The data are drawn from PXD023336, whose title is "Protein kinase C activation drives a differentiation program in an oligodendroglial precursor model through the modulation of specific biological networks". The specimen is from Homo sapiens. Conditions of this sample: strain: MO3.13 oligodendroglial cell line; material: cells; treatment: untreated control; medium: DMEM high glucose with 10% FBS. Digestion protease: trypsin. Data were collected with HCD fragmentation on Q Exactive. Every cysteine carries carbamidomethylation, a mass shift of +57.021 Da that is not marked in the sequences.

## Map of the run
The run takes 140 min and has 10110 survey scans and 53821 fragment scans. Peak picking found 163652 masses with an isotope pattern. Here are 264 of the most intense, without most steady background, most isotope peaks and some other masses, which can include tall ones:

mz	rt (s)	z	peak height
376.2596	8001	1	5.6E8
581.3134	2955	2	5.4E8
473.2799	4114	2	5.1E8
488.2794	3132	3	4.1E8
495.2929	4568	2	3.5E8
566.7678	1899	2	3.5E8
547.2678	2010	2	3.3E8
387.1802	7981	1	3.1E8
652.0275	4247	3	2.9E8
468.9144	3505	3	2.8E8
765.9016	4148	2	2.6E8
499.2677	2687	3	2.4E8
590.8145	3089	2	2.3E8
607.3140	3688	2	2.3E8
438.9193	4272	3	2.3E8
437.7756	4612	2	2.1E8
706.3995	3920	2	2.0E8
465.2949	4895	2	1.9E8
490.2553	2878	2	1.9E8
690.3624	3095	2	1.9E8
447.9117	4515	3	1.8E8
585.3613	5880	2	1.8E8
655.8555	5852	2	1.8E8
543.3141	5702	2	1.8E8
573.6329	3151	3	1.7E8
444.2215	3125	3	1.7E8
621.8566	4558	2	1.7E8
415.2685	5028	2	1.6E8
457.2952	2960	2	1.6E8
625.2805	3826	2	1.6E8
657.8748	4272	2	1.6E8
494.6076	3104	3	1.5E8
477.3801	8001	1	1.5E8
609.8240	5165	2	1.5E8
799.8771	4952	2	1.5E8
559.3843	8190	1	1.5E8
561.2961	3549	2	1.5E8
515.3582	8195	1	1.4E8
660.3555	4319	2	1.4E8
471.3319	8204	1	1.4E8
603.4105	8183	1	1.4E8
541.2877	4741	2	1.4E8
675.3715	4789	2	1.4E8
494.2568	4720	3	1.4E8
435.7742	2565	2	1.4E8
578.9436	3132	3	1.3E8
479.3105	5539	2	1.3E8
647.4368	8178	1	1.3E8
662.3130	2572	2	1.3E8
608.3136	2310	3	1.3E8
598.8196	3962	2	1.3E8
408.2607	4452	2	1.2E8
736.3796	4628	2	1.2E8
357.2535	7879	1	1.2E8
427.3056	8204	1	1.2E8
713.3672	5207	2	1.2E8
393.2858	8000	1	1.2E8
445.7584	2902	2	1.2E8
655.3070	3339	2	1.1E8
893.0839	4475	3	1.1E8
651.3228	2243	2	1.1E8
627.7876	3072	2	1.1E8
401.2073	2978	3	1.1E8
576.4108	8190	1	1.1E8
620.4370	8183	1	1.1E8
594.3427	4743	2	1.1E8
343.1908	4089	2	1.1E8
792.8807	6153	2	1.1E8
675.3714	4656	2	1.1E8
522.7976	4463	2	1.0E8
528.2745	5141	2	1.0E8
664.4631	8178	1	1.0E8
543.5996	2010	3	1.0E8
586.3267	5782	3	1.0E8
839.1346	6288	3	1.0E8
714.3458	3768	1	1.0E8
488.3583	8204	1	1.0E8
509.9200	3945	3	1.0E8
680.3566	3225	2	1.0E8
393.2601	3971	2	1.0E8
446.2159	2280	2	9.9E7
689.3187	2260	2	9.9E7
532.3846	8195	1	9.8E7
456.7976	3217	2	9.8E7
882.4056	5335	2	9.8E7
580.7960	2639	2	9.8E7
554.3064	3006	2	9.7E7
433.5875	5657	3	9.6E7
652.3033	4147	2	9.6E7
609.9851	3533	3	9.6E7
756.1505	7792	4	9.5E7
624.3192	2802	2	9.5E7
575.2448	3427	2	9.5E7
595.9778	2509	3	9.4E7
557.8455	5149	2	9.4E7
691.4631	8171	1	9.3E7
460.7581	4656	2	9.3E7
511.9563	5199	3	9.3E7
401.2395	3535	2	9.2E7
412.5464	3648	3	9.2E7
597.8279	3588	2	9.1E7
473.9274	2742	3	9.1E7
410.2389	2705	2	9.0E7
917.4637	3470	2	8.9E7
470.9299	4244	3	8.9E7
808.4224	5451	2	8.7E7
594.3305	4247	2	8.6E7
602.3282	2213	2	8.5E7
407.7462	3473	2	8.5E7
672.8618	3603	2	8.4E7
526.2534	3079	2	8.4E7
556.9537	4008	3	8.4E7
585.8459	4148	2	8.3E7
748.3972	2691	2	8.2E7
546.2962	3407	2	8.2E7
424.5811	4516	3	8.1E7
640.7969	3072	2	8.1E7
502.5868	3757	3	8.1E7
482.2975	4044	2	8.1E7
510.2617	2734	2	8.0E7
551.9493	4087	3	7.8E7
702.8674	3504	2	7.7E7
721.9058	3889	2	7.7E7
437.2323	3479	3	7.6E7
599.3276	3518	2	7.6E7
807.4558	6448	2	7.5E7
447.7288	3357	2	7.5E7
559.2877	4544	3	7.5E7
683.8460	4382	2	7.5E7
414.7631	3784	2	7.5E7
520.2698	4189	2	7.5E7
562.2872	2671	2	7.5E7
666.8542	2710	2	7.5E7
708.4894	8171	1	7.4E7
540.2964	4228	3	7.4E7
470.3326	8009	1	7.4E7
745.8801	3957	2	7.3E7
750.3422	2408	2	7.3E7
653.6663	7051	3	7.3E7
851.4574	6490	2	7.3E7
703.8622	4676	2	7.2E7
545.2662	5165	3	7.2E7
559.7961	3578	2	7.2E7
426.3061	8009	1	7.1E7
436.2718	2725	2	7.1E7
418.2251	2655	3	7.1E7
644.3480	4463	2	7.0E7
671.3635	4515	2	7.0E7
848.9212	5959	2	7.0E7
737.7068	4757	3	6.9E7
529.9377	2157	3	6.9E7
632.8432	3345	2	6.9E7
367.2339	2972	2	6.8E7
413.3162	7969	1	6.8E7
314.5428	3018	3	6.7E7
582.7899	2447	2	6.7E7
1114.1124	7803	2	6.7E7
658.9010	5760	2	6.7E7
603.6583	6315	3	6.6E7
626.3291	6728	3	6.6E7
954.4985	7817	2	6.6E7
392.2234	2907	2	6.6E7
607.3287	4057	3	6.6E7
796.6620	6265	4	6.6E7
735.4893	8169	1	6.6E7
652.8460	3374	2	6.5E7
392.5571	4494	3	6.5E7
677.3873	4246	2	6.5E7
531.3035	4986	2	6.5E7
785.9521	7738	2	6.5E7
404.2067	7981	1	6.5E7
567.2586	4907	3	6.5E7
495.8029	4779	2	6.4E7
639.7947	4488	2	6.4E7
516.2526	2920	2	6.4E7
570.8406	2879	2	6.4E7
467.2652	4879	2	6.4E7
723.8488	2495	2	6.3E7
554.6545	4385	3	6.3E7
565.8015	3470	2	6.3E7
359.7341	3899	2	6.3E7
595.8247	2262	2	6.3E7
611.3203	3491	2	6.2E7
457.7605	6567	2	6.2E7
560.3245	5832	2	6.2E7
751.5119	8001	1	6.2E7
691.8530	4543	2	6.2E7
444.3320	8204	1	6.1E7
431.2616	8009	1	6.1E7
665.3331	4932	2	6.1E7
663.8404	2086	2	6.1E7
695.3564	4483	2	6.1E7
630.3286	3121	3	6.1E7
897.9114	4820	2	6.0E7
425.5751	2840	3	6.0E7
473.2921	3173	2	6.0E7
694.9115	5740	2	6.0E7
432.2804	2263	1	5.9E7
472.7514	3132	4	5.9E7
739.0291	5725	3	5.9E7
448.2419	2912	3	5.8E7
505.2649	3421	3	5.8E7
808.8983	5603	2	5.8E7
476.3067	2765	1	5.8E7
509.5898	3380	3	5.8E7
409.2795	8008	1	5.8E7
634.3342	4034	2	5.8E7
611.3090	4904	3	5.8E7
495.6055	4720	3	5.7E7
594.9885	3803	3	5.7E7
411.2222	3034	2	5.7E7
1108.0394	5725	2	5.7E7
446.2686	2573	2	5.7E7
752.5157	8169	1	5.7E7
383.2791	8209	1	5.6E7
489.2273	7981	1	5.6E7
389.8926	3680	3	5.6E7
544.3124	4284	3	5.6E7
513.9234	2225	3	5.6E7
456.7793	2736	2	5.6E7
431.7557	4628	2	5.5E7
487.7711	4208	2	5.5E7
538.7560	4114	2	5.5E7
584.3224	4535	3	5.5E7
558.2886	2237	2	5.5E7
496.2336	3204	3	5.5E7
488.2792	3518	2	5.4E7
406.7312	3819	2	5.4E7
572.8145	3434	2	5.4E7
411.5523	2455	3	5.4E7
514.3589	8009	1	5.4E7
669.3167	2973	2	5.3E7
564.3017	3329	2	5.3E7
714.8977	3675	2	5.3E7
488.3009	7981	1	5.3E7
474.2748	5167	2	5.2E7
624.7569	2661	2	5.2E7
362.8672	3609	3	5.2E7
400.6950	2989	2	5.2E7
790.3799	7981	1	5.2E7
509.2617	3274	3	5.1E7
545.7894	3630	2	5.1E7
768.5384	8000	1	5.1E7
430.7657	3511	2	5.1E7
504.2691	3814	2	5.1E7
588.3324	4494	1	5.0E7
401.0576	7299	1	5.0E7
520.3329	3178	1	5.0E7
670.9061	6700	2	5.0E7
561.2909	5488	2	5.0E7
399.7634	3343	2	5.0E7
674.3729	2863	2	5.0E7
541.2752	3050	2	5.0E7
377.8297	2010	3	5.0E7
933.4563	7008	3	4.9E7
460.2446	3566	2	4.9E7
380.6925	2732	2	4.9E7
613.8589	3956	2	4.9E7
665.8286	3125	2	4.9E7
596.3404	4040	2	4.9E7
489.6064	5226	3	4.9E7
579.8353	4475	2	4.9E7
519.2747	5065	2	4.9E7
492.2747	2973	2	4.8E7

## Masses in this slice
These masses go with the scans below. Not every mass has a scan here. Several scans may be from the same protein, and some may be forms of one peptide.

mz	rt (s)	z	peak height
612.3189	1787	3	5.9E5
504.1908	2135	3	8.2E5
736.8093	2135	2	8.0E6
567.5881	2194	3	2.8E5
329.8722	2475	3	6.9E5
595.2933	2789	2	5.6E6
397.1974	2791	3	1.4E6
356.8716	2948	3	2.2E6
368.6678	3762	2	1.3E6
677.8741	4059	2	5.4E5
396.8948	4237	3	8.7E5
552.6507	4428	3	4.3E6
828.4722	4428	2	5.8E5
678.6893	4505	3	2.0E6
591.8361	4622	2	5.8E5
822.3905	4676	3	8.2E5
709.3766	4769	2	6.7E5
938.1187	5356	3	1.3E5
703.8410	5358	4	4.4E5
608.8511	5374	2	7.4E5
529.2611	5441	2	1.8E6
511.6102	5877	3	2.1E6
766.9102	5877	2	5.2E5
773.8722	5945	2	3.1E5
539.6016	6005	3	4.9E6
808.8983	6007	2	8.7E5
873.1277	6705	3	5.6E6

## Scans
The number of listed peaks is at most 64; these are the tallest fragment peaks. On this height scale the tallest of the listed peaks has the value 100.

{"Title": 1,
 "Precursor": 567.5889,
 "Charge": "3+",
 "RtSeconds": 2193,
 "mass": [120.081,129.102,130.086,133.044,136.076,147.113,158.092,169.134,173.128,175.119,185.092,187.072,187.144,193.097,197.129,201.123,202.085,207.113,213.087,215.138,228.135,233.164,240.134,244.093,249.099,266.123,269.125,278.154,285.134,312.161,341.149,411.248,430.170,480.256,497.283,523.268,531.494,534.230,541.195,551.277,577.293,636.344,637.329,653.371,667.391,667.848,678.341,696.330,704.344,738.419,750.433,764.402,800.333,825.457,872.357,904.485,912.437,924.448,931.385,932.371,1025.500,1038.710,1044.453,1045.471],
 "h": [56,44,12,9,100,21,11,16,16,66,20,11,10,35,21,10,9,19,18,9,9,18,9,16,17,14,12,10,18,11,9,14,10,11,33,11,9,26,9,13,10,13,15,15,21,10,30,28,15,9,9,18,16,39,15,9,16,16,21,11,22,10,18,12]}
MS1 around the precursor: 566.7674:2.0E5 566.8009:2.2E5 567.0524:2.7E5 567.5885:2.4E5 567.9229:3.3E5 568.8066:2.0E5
First choice: VQEYHIMSSCYQR (90%)
Annotation: 175.119 y1; 800.333 y6; 931.385 y7; 1044.453 y8; 228.135 b2; 158.092 y1-NH3; 430.170 internal-EYH; 133.044 imm(C(cam)); 136.076 imm(Y)

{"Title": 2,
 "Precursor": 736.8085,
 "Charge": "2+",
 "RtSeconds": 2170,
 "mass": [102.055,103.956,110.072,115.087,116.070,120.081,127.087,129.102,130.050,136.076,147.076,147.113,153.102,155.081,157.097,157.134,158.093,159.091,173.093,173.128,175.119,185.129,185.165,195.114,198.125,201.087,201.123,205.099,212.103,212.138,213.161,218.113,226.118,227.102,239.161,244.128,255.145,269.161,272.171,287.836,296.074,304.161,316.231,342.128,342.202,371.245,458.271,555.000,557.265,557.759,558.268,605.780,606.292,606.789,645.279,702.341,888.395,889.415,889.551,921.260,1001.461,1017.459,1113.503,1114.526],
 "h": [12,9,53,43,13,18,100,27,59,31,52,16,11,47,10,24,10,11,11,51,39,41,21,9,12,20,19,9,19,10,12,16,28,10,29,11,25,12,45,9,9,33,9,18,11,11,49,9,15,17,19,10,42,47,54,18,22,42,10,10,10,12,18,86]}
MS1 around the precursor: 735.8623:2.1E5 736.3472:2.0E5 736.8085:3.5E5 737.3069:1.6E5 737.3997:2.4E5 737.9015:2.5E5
First choice: no confident match

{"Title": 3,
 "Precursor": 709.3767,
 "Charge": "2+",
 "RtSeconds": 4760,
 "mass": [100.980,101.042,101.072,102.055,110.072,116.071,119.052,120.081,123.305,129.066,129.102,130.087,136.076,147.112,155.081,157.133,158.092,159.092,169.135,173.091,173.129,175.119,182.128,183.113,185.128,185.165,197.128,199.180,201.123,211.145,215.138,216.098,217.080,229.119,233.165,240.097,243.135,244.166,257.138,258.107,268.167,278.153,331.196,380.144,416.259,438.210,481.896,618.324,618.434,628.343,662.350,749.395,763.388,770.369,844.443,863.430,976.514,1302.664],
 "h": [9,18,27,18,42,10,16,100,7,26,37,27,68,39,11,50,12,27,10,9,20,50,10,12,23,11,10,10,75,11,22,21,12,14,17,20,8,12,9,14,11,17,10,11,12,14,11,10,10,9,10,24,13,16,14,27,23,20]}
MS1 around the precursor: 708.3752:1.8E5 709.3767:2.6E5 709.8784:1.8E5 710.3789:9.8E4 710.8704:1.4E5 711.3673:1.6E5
First choice: TLNGVSSPPHPSPK (75%)
Annotation: 147.112 y1; 244.166 y2; 331.196 y3; 215.138 b2; 129.102 y1-H2O; 130.087 y1-NH3; 197.128 b2-H2O; 110.072 imm(H)
Probable co-eluting peptide: ALEQLNGFELAGR (2+), giving 175.119 y1; 185.128 b2; 416.259 y4; 749.395 y7; 863.430 y8; 976.514 y9

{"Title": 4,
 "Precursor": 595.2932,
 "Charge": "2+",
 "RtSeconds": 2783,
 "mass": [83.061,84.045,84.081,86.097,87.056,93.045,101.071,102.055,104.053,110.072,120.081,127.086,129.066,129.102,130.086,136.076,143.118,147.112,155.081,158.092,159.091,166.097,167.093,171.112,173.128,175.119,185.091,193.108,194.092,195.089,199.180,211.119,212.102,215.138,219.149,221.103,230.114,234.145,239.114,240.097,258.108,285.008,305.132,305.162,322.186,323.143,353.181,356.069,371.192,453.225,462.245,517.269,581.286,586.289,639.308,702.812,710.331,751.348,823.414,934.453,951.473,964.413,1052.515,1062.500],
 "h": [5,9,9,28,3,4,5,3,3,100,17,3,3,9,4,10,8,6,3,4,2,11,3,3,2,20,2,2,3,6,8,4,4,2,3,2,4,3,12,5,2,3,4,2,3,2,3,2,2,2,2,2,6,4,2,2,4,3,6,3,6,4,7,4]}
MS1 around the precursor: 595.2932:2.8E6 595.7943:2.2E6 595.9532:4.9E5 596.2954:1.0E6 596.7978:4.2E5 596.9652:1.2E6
First choice: HTQLEQMFR (99%)
Annotation: 175.119 y1; 322.186 y2; 453.225 y3; 581.286 y4; 710.331 y5; 823.414 y6; 951.473 y7; 1052.515 y8; 239.114 b2; 158.092 y1-NH3; 305.162 y2-NH3; 934.453 y7-NH3; 221.103 b2-H2O; 462.245 b4-H2O; 211.119 a2; 586.289 parent-H2O(2+); 212.102 internal-TQ-H2O; 230.114 internal-TQ; 240.097 internal-EQ-H2O; 258.108 internal-EQ; 353.181 internal-QLE-H2O; 371.192 internal-QLE; 84.045 imm(E-H2O); 86.097 imm(L/I); 101.071 imm(Q); 102.055 imm(E); 104.053 imm(M); 110.072 imm(H); 120.081 imm(F)

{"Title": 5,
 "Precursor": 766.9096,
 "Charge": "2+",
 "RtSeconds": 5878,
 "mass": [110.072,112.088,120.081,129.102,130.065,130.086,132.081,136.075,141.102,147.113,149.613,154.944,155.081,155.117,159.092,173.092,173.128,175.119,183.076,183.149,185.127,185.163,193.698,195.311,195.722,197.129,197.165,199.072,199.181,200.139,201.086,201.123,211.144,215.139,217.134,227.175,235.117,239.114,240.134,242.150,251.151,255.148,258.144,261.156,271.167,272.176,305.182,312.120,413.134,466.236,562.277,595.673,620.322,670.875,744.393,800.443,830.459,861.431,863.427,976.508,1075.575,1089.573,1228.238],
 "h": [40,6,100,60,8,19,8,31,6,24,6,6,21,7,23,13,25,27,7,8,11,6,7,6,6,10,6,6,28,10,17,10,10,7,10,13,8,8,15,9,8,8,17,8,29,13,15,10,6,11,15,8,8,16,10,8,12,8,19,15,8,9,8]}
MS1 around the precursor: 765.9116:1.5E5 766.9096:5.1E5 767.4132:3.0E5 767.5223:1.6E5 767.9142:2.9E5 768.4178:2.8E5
First choice: KEWLLGMLGAESAK (90%)
Annotation: 147.113 y1; 305.182 y3; 562.277 y6; 863.427 y9; 976.508 y10; 258.144 b2; 129.102 y1-H2O; 130.086 y1-NH3; 200.139 y2-H2O; 201.123 y2-NH3; 240.134 b2-H2O; 159.092 imm(W)

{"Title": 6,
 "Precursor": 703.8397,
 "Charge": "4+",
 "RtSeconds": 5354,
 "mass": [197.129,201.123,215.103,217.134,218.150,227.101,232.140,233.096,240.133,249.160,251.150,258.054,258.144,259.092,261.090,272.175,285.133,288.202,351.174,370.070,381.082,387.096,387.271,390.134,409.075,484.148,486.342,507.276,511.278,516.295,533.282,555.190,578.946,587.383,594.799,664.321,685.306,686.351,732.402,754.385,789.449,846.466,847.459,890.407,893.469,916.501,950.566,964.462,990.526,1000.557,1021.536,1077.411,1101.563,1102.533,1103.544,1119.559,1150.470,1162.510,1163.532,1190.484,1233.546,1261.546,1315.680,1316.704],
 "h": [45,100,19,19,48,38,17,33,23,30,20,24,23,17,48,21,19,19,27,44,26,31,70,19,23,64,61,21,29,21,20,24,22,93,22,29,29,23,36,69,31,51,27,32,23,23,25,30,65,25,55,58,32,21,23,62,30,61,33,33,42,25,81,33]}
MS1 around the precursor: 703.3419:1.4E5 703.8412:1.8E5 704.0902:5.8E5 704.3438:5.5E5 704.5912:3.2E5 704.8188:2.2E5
First choice: SIMEECGGVHIHFPVEGSGSDTVVIR (90%)
Annotation: 288.202 y2; 387.271 y3; 486.342 y4; 587.383 y5; 789.449 y7; 846.466 y8; 990.526 y10; 1119.559 y11; 1315.680 y13; 201.123 b2; 1101.563 y11-H2O; 1102.533 y11-NH3; 1103.544 y21-NH3(2+); 351.174 internal-GGVH; 390.134 internal-MEE

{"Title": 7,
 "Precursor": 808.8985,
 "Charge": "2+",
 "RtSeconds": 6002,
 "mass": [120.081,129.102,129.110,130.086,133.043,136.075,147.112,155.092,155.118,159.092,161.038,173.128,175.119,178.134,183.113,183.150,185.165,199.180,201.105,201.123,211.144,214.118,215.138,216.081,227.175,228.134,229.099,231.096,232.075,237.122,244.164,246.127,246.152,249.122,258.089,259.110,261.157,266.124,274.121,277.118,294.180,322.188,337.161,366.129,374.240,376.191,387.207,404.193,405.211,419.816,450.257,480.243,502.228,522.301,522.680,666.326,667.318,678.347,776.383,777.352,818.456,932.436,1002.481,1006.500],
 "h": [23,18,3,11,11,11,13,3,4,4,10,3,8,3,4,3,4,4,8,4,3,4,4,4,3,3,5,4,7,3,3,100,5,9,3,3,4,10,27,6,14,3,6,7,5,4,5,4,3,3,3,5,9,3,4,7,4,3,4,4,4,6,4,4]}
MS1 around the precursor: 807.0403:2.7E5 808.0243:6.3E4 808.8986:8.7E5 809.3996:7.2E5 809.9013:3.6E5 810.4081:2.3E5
First choice: CILDLAHQWGEFK (99%)
Annotation: 147.112 y1; 294.180 y2; 480.243 y4; 666.326 y5; 1002.481 y8; 274.121 b2; 387.207 b3; 502.228 b4; 129.102 y1-H2O; 130.086 y1-NH3; 405.211 y3-H2O; 776.383 y6-H2O; 777.352 y6-NH3; 133.043 a1; 246.127 a2; 199.180 internal-IL-CO; 227.175 internal-IL; 249.122 internal-EF-CO; 266.124 internal-HQ; 277.118 internal-EF; 322.188 internal-LAH; 337.161 internal-AHQ; 120.081 imm(F); 159.092 imm(W)

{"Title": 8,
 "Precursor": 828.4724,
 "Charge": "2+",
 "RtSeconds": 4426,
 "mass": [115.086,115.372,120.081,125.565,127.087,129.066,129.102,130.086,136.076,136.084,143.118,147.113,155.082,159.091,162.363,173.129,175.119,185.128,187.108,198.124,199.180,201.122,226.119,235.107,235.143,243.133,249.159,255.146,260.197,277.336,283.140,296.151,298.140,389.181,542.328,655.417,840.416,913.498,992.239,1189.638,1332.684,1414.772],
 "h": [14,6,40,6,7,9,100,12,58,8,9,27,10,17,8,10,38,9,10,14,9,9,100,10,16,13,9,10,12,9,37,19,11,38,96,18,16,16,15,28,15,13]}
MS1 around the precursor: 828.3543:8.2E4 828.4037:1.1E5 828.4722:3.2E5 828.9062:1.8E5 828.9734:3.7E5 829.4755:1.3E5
First choice: LKPQYLEELPGQLK (99%)
Annotation: 147.113 y1; 260.197 y2; 542.328 y5; 655.417 y6; 913.498 y8; 1189.638 y10; 1414.772 y12; 129.102 y1-H2O; 130.086 y1-NH3; 283.140 internal-PGQ; 389.181 internal-PQY; 136.076 imm(Y)

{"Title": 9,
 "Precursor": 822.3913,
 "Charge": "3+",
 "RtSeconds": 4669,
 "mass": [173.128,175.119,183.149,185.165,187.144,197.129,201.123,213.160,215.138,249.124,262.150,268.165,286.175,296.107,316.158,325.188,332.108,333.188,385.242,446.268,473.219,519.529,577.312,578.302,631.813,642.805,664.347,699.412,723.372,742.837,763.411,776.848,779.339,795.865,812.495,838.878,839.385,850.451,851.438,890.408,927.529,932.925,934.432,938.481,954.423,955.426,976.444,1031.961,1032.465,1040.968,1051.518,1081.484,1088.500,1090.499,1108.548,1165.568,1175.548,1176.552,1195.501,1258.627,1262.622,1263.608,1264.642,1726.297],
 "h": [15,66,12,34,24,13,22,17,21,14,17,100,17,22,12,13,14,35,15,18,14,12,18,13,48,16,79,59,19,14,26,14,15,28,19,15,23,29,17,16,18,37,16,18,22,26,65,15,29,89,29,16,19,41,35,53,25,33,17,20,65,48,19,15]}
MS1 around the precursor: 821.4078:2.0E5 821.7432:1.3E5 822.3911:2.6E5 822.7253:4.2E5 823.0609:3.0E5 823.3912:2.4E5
First choice: no peptide assigned

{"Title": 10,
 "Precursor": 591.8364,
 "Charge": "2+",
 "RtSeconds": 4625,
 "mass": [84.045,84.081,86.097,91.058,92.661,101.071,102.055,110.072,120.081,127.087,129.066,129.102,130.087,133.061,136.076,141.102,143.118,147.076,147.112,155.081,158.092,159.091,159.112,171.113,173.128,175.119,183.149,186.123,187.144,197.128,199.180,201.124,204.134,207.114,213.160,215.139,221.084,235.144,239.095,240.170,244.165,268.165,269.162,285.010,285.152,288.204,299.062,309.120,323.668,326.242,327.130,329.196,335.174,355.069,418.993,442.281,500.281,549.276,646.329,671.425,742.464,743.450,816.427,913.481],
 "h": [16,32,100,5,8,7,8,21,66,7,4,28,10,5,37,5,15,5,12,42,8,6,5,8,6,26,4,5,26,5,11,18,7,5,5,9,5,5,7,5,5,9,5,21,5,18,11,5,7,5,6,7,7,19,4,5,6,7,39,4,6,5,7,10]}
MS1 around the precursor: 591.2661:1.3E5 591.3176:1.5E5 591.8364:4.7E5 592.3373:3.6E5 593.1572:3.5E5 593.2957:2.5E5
First choice: LGVPGLPGYPGR (99%)
Annotation: 175.119 y1; 329.196 y3; 549.276 y5; 646.329 y6; 323.668 y6(2+); 816.427 y8; 913.481 y9; 171.113 b2; 158.092 y1-NH3; 143.118 a2; 268.165 internal-PGL; 86.097 imm(L/I); 136.076 imm(Y)

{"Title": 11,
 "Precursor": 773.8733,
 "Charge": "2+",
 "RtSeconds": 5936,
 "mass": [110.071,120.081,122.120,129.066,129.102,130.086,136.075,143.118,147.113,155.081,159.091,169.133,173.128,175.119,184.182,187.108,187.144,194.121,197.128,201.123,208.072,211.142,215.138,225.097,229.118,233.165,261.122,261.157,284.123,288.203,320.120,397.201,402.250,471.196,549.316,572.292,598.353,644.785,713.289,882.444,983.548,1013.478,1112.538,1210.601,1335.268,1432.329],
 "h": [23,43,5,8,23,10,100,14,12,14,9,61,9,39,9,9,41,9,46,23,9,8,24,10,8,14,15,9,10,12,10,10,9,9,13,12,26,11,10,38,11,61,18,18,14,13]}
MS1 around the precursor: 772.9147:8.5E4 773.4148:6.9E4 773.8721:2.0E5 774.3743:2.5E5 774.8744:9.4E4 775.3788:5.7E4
First choice: SSYPVMGFEFQVR (99%)
Annotation: 175.119 y1; 402.250 y3; 549.316 y4; 882.444 y7; 1013.478 y8; 1112.538 y9; 320.120 b3-H2O; 120.081 imm(F); 136.075 imm(Y)

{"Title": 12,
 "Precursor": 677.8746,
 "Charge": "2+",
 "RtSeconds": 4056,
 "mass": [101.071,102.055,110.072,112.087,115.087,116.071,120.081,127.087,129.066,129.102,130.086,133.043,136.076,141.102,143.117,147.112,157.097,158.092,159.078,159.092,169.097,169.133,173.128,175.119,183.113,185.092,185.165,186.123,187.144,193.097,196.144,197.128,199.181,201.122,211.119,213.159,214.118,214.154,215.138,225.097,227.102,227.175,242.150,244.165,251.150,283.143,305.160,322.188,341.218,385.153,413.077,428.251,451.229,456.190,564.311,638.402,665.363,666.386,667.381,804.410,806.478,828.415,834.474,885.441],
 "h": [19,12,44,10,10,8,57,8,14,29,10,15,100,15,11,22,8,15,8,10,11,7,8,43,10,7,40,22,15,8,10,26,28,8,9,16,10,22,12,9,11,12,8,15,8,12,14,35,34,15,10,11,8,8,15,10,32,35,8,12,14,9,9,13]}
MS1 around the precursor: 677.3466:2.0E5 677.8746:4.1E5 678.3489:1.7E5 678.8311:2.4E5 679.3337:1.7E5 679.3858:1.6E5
First choice: QICAVILESPPK (90%)
Annotation: 147.112 y1; 244.165 y2; 341.218 y3; 428.251 y4; 242.150 b2; 129.102 y1-H2O; 130.086 y1-NH3; 385.153 b3-NH3; 456.190 b4-NH3; 101.071 a1; 214.154 a2; 102.055 imm(E); 133.043 imm(C(cam))

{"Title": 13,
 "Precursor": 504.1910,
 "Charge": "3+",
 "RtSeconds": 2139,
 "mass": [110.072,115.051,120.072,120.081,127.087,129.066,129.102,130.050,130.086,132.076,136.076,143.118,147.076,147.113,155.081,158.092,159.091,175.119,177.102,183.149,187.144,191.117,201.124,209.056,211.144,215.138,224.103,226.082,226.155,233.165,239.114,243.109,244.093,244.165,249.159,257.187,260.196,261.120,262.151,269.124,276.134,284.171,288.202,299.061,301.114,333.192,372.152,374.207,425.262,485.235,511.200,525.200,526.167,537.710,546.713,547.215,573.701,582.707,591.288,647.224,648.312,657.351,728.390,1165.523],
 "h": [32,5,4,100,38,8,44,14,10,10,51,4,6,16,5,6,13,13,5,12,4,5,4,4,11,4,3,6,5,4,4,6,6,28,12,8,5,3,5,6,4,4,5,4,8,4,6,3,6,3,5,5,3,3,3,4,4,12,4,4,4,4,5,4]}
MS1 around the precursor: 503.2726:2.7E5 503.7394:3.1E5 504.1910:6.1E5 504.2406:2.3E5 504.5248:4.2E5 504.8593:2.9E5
First choice: LTWHSCPEDEAQ with a calcium ion in place of two protons (+37.947 Da); the site is not settled (40%)
Annotation: 147.076 y1; 215.138 b2; 525.200 b8(2+); 582.707 b9(2+); 647.224 b10(2+); 129.066 y1-H2O; 130.050 y1-NH3; 573.701 b9-H2O(2+); 187.144 a2; 110.072 imm(H); 159.091 imm(W)

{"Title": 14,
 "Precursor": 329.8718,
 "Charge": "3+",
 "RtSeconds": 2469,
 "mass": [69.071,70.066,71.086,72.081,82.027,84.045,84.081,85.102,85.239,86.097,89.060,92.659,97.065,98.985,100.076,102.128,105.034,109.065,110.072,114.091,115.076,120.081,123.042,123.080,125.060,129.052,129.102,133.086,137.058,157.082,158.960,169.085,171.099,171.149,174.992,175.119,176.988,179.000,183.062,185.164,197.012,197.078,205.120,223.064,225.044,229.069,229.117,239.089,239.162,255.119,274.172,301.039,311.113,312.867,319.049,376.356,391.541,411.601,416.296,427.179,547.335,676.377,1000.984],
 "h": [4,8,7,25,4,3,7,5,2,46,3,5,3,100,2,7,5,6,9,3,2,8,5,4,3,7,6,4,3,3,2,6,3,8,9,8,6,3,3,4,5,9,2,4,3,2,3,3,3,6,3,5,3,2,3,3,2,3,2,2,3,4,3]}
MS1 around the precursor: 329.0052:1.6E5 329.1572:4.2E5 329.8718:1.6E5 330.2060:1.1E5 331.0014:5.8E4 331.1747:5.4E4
First choice: IVVEMIKR (95%)
Annotation: 175.119 y1; 416.296 y3; 547.335 y4; 274.172 y4(2+); 676.377 y5; 185.164 a2; 72.081 imm(V); 84.045 imm(E-H2O); 84.081 imm(K-NH3); 86.097 imm(L/I)

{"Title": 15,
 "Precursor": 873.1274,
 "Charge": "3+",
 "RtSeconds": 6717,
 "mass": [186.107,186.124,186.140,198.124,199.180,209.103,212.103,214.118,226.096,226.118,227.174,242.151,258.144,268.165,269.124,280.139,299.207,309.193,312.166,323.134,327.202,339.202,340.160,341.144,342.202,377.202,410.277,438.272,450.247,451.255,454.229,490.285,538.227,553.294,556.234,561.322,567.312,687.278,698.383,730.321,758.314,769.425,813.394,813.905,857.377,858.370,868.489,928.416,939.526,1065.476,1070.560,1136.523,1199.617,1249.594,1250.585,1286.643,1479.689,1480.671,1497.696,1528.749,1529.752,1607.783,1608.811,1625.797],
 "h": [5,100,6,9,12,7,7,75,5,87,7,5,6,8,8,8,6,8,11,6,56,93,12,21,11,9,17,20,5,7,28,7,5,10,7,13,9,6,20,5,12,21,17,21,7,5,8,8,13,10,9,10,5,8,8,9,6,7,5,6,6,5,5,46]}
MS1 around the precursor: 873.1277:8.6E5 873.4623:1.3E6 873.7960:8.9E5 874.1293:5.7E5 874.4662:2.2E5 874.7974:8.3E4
First choice: NVLLDPQLVPGGGASEMAVAHALTEK (99%)
Annotation: 377.202 y3; 490.285 y4; 561.322 y5; 698.383 y6; 769.425 y7; 868.489 y8; 939.526 y9; 1070.560 y10; 1199.617 y11; 1286.643 y12; 1528.749 y16; 1625.797 y17; 813.394 y17(2+); 214.118 b2; 327.202 b3; 258.144 y2-H2O; 1607.783 y17-H2O; 309.193 b3-H2O; 186.124 a2; 299.207 a3; 198.124 internal-PQ-CO; 199.180 internal-LL-CO; 209.103 internal-AH; 212.103 internal-PGG; 226.118 internal-PQ; 227.174 internal-LL; 242.151 internal-QL; 269.124 internal-PGGG; 280.139 internal-AHA; 339.202 internal-PQL; 340.160 internal-PGGGA; 341.144 internal-DPQ; 342.202 internal-LLD; 438.272 internal-PQLV; 454.229 internal-LDPQ; 1529.752 y16 isotope

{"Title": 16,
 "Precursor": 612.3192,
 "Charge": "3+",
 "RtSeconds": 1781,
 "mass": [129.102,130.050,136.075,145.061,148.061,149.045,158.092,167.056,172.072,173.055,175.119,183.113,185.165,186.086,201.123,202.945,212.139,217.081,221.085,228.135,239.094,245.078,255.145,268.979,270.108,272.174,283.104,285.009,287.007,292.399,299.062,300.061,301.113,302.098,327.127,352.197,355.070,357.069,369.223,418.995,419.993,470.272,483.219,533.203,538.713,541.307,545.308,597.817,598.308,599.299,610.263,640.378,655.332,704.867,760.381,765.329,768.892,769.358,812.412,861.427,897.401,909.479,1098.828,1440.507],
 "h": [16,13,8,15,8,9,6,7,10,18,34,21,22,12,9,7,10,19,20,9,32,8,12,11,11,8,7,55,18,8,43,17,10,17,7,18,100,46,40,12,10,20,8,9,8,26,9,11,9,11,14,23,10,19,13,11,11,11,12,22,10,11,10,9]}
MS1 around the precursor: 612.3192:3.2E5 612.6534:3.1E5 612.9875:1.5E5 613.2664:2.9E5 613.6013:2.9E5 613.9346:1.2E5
First choice: IGQQVDREPGDVATPPR (99%)
Annotation: 175.119 y1; 272.174 y2; 369.223 y3; 470.272 y4; 541.307 y5; 640.378 y6; 812.412 y8; 909.479 y9; 597.817 y11(2+); 655.332 y12(2+); 704.867 y13(2+); 768.892 y14(2+); 861.427 y16(2+); 158.092 y1-NH3; 255.145 y2-NH3; 352.197 y3-NH3; 760.381 y14-NH3(2+); 270.108 internal-PGD

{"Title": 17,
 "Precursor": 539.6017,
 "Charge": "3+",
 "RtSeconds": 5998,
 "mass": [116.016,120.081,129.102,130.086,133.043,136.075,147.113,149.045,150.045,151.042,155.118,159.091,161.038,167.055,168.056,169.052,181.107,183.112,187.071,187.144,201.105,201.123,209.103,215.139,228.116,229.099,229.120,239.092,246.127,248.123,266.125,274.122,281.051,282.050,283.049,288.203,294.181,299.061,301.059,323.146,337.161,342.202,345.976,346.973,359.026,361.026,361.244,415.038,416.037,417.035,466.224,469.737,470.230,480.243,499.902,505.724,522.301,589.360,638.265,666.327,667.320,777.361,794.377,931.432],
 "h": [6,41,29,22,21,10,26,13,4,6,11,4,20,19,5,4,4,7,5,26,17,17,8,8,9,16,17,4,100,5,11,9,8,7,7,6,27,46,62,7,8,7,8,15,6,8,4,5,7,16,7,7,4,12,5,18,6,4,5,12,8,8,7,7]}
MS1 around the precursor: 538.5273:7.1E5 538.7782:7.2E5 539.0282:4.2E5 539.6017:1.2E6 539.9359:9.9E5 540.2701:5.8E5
Same neutral mass as scan 7, in a different charge state and at about the same time. Recurring here: that scan's b2, y1, y2, y4 and y5.
First choice: CILDLAHQWGEFK (99%)
Annotation: 147.113 y1; 294.181 y2; 480.243 y4; 666.327 y5; 794.377 y6; 931.432 y7; 466.224 y7(2+); 274.122 b2; 129.102 y1-H2O; 130.086 y1-NH3; 777.361 y6-NH3; 133.043 a1; 246.127 a2; 337.161 internal-AHQ; 342.202 internal-ILD; 120.081 imm(F); 159.091 imm(W)

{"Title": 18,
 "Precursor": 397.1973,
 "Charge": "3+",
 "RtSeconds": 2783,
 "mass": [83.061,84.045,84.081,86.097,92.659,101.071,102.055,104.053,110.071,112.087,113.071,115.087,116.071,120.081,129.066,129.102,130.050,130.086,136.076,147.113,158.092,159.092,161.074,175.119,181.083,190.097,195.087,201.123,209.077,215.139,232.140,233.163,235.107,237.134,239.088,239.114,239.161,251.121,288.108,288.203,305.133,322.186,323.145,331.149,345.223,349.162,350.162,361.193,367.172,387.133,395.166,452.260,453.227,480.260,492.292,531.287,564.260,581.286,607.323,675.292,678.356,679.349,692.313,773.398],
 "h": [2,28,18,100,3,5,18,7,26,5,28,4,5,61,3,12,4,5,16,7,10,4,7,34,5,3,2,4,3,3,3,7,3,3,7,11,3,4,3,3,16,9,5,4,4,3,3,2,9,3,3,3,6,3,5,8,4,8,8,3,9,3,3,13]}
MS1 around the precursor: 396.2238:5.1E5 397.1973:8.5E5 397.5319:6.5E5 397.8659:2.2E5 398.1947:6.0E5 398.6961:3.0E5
The same neutral mass as scan 4, at another charge and at about the same time. The peaks in common include that scan's b2, y1, y2, y3 and y4.
First choice: HTQLEQMFR (99%)
Annotation: 175.119 y1; 322.186 y2; 453.227 y3; 581.286 y4; 239.114 b2; 367.172 b3; 480.260 b4; 158.092 y1-NH3; 564.260 y4-NH3; 692.313 y5-H2O; 349.162 b3-H2O; 452.260 a4; 84.045 imm(E-H2O); 86.097 imm(L/I); 101.071 imm(Q); 102.055 imm(E); 104.053 imm(M); 110.071 imm(H); 112.087 imm(R-NH3); 120.081 imm(F)

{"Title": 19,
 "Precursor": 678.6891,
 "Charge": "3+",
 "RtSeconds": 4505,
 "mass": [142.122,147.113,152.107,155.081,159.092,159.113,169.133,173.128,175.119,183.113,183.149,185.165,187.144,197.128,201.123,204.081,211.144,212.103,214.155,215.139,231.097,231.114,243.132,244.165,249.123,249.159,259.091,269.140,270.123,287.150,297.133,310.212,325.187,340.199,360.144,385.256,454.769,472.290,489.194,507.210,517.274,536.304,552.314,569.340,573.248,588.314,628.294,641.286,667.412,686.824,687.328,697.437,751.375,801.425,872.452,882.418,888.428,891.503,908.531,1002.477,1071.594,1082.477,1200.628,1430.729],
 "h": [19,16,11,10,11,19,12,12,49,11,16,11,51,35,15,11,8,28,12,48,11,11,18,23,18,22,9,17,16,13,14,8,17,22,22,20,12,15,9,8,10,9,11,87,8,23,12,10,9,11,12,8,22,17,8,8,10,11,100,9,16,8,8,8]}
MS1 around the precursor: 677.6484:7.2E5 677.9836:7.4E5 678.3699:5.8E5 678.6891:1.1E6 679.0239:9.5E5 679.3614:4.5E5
First choice: LTIEFTEEYPNKPPTVR (99%)
Annotation: 175.119 y1; 472.290 y4; 569.340 y5; 697.437 y6; 908.531 y8; 454.769 y8(2+); 1071.594 y9; 536.304 y9(2+); 1200.628 y10; 1430.729 y12; 215.139 b2; 552.314 y5-NH3; 891.503 y8-NH3; 197.128 b2-H2O; 310.212 b3-H2O; 187.144 a2; 173.128 internal-TV-CO; 183.113 internal-TV-H2O; 201.123 internal-TV; 212.103 internal-PN; 231.097 internal-TE; 231.114 internal-FT-H2O; 243.132 internal-IE; 249.123 internal-FT; 259.091 internal-EE; 340.199 internal-PNK; 507.210 internal-EFTE
Probable co-eluting peptide: QWLCAPLCNHYAINDR (3+), giving 517.274 y4; 588.314 y5; 751.375 y6; 888.428 y7; 1002.477 y8

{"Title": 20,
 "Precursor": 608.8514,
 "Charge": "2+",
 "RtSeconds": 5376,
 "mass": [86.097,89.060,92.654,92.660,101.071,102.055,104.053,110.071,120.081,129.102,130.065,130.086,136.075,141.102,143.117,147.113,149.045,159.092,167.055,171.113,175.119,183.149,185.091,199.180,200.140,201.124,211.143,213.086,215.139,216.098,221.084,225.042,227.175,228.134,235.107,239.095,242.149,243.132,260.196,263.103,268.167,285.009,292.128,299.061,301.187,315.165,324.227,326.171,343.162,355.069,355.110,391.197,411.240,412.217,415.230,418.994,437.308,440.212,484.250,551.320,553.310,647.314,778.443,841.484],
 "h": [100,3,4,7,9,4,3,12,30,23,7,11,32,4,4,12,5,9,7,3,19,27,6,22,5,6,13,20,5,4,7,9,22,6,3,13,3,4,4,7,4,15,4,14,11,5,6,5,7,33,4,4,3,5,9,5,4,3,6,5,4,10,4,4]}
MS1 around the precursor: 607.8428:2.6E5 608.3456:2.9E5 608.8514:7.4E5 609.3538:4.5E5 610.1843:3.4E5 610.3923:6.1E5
First choice: LPDINIYQLK (99%)
Annotation: 147.113 y1; 260.196 y2; 551.320 y4; 778.443 y6; 211.143 b2; 326.171 b3; 129.102 y1-H2O; 130.086 y1-NH3; 183.149 a2; 343.162 internal-DIN; 391.197 internal-NIY; 440.212 internal-PDIN; 86.097 imm(L/I); 101.071 imm(Q); 136.075 imm(Y)

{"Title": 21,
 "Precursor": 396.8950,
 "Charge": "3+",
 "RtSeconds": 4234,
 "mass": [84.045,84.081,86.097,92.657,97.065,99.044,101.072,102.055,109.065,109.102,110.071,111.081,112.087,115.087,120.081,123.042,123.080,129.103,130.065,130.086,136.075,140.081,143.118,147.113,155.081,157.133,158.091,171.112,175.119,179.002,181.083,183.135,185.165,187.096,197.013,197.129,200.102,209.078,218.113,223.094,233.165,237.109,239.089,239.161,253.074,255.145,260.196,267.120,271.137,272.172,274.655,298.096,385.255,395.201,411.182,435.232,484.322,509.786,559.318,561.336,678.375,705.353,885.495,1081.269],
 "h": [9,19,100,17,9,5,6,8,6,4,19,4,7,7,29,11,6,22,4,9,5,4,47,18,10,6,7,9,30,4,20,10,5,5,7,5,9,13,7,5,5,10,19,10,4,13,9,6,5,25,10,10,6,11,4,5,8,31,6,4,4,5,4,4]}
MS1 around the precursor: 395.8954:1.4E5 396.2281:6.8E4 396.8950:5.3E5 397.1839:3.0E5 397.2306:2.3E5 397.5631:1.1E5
First choice: AVAQALEVIPR with a sodium ion in place of a proton (+21.982 Da) (unlocalised) (90%)
Annotation: 175.119 y1; 272.172 y2; 385.255 y3; 484.322 y4; 509.786 y9(2+); 559.318 y10(2+); 171.112 b2; 705.353 b7; 158.091 y1-NH3; 255.145 y2-NH3; 143.118 a2; 271.137 internal-AQA; 84.045 imm(Q-NH3); 86.097 imm(L/I); 101.072 imm(Q); 112.087 imm(R-NH3)

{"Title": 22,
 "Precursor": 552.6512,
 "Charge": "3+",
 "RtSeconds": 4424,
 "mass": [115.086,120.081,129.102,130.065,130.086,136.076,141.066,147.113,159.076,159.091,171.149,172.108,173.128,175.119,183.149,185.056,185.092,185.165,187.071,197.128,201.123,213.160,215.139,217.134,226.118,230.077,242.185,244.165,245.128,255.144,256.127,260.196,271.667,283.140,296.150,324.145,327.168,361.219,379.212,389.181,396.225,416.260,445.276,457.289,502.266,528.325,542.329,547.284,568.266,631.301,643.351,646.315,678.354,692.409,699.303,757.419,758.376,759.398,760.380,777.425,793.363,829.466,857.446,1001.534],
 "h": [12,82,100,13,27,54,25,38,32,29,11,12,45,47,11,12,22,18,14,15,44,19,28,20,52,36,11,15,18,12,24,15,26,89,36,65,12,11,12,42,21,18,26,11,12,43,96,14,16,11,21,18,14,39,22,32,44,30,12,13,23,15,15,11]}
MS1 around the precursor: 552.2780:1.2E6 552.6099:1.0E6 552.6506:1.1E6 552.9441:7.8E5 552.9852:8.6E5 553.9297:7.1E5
The same neutral mass as scan 8, at another charge and at about the same time. Shared peaks include that scan's y1, y2 and y5.
First choice: LKPQYLEELPGQLK (90%)
Annotation: 147.113 y1; 260.196 y2; 445.276 y4; 542.329 y5; 271.667 y5(2+); 242.185 b2; 1001.534 b8; 129.102 y1-H2O; 130.086 y1-NH3; 136.076 imm(Y)

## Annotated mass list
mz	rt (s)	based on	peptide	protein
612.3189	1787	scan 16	IGQQVDREPGDVATPPR	ORC6
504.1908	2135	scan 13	LTWHSCPEDEAQ + a calcium ion in place of two protons (+37.947 Da) (site open) (only a guess)	CBX3, if the peptide is right
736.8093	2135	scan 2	no label	-
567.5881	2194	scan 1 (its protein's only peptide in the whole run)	VQEYHIMSSCYQR	FANCD2 (rests on one peptide)
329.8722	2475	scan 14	IVVEMIKR	XPO5
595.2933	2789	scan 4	HTQLEQMFR	SBDS
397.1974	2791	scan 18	HTQLEQMFR	SBDS
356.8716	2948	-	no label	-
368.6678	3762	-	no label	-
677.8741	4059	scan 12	QICAVILESPPK	PCBP4
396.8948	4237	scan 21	AVAQALEVIPR and a sodium ion in place of a proton (+21.982 Da), position not fixed by the fragments	CCT3
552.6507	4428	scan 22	LKPQYLEELPGQLK	GSTM3
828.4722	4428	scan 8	LKPQYLEELPGQLK	GSTM3
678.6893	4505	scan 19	LTIEFTEEYPNKPPTVR	UBE2A
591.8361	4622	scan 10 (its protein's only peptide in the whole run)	LGVPGLPGYPGR	COL11A1 (or a close relative) (rests on one peptide)
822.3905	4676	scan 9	no label	-
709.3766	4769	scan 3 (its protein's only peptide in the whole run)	TLNGVSSPPHPSPK (uncertain)	PPP1R12C, if the peptide is right (rests on one peptide)
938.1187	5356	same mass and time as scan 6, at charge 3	SIMEECGGVHIHFPVEGSGSDTVVIR	HDLBP
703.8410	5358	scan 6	SIMEECGGVHIHFPVEGSGSDTVVIR	HDLBP
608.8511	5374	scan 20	LPDINIYQLK	SMYD3
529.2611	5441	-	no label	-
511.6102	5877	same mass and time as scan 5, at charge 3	KEWLLGMLGAESAK	TOP2A
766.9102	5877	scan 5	KEWLLGMLGAESAK	TOP2A
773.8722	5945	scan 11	SSYPVMGFEFQVR	WDFY1
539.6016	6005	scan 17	CILDLAHQWGEFK	BCAT1
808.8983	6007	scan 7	CILDLAHQWGEFK	BCAT1
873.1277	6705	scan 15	NVLLDPQLVPGGGASEMAVAHALTEK	CCT3

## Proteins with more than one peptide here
- Scans 15 and 21: 2 peptides of T-complex protein 1 subunit gamma (CCT3, P49368). These scans cover residues 400-425 and 439-449 of its 545 residues.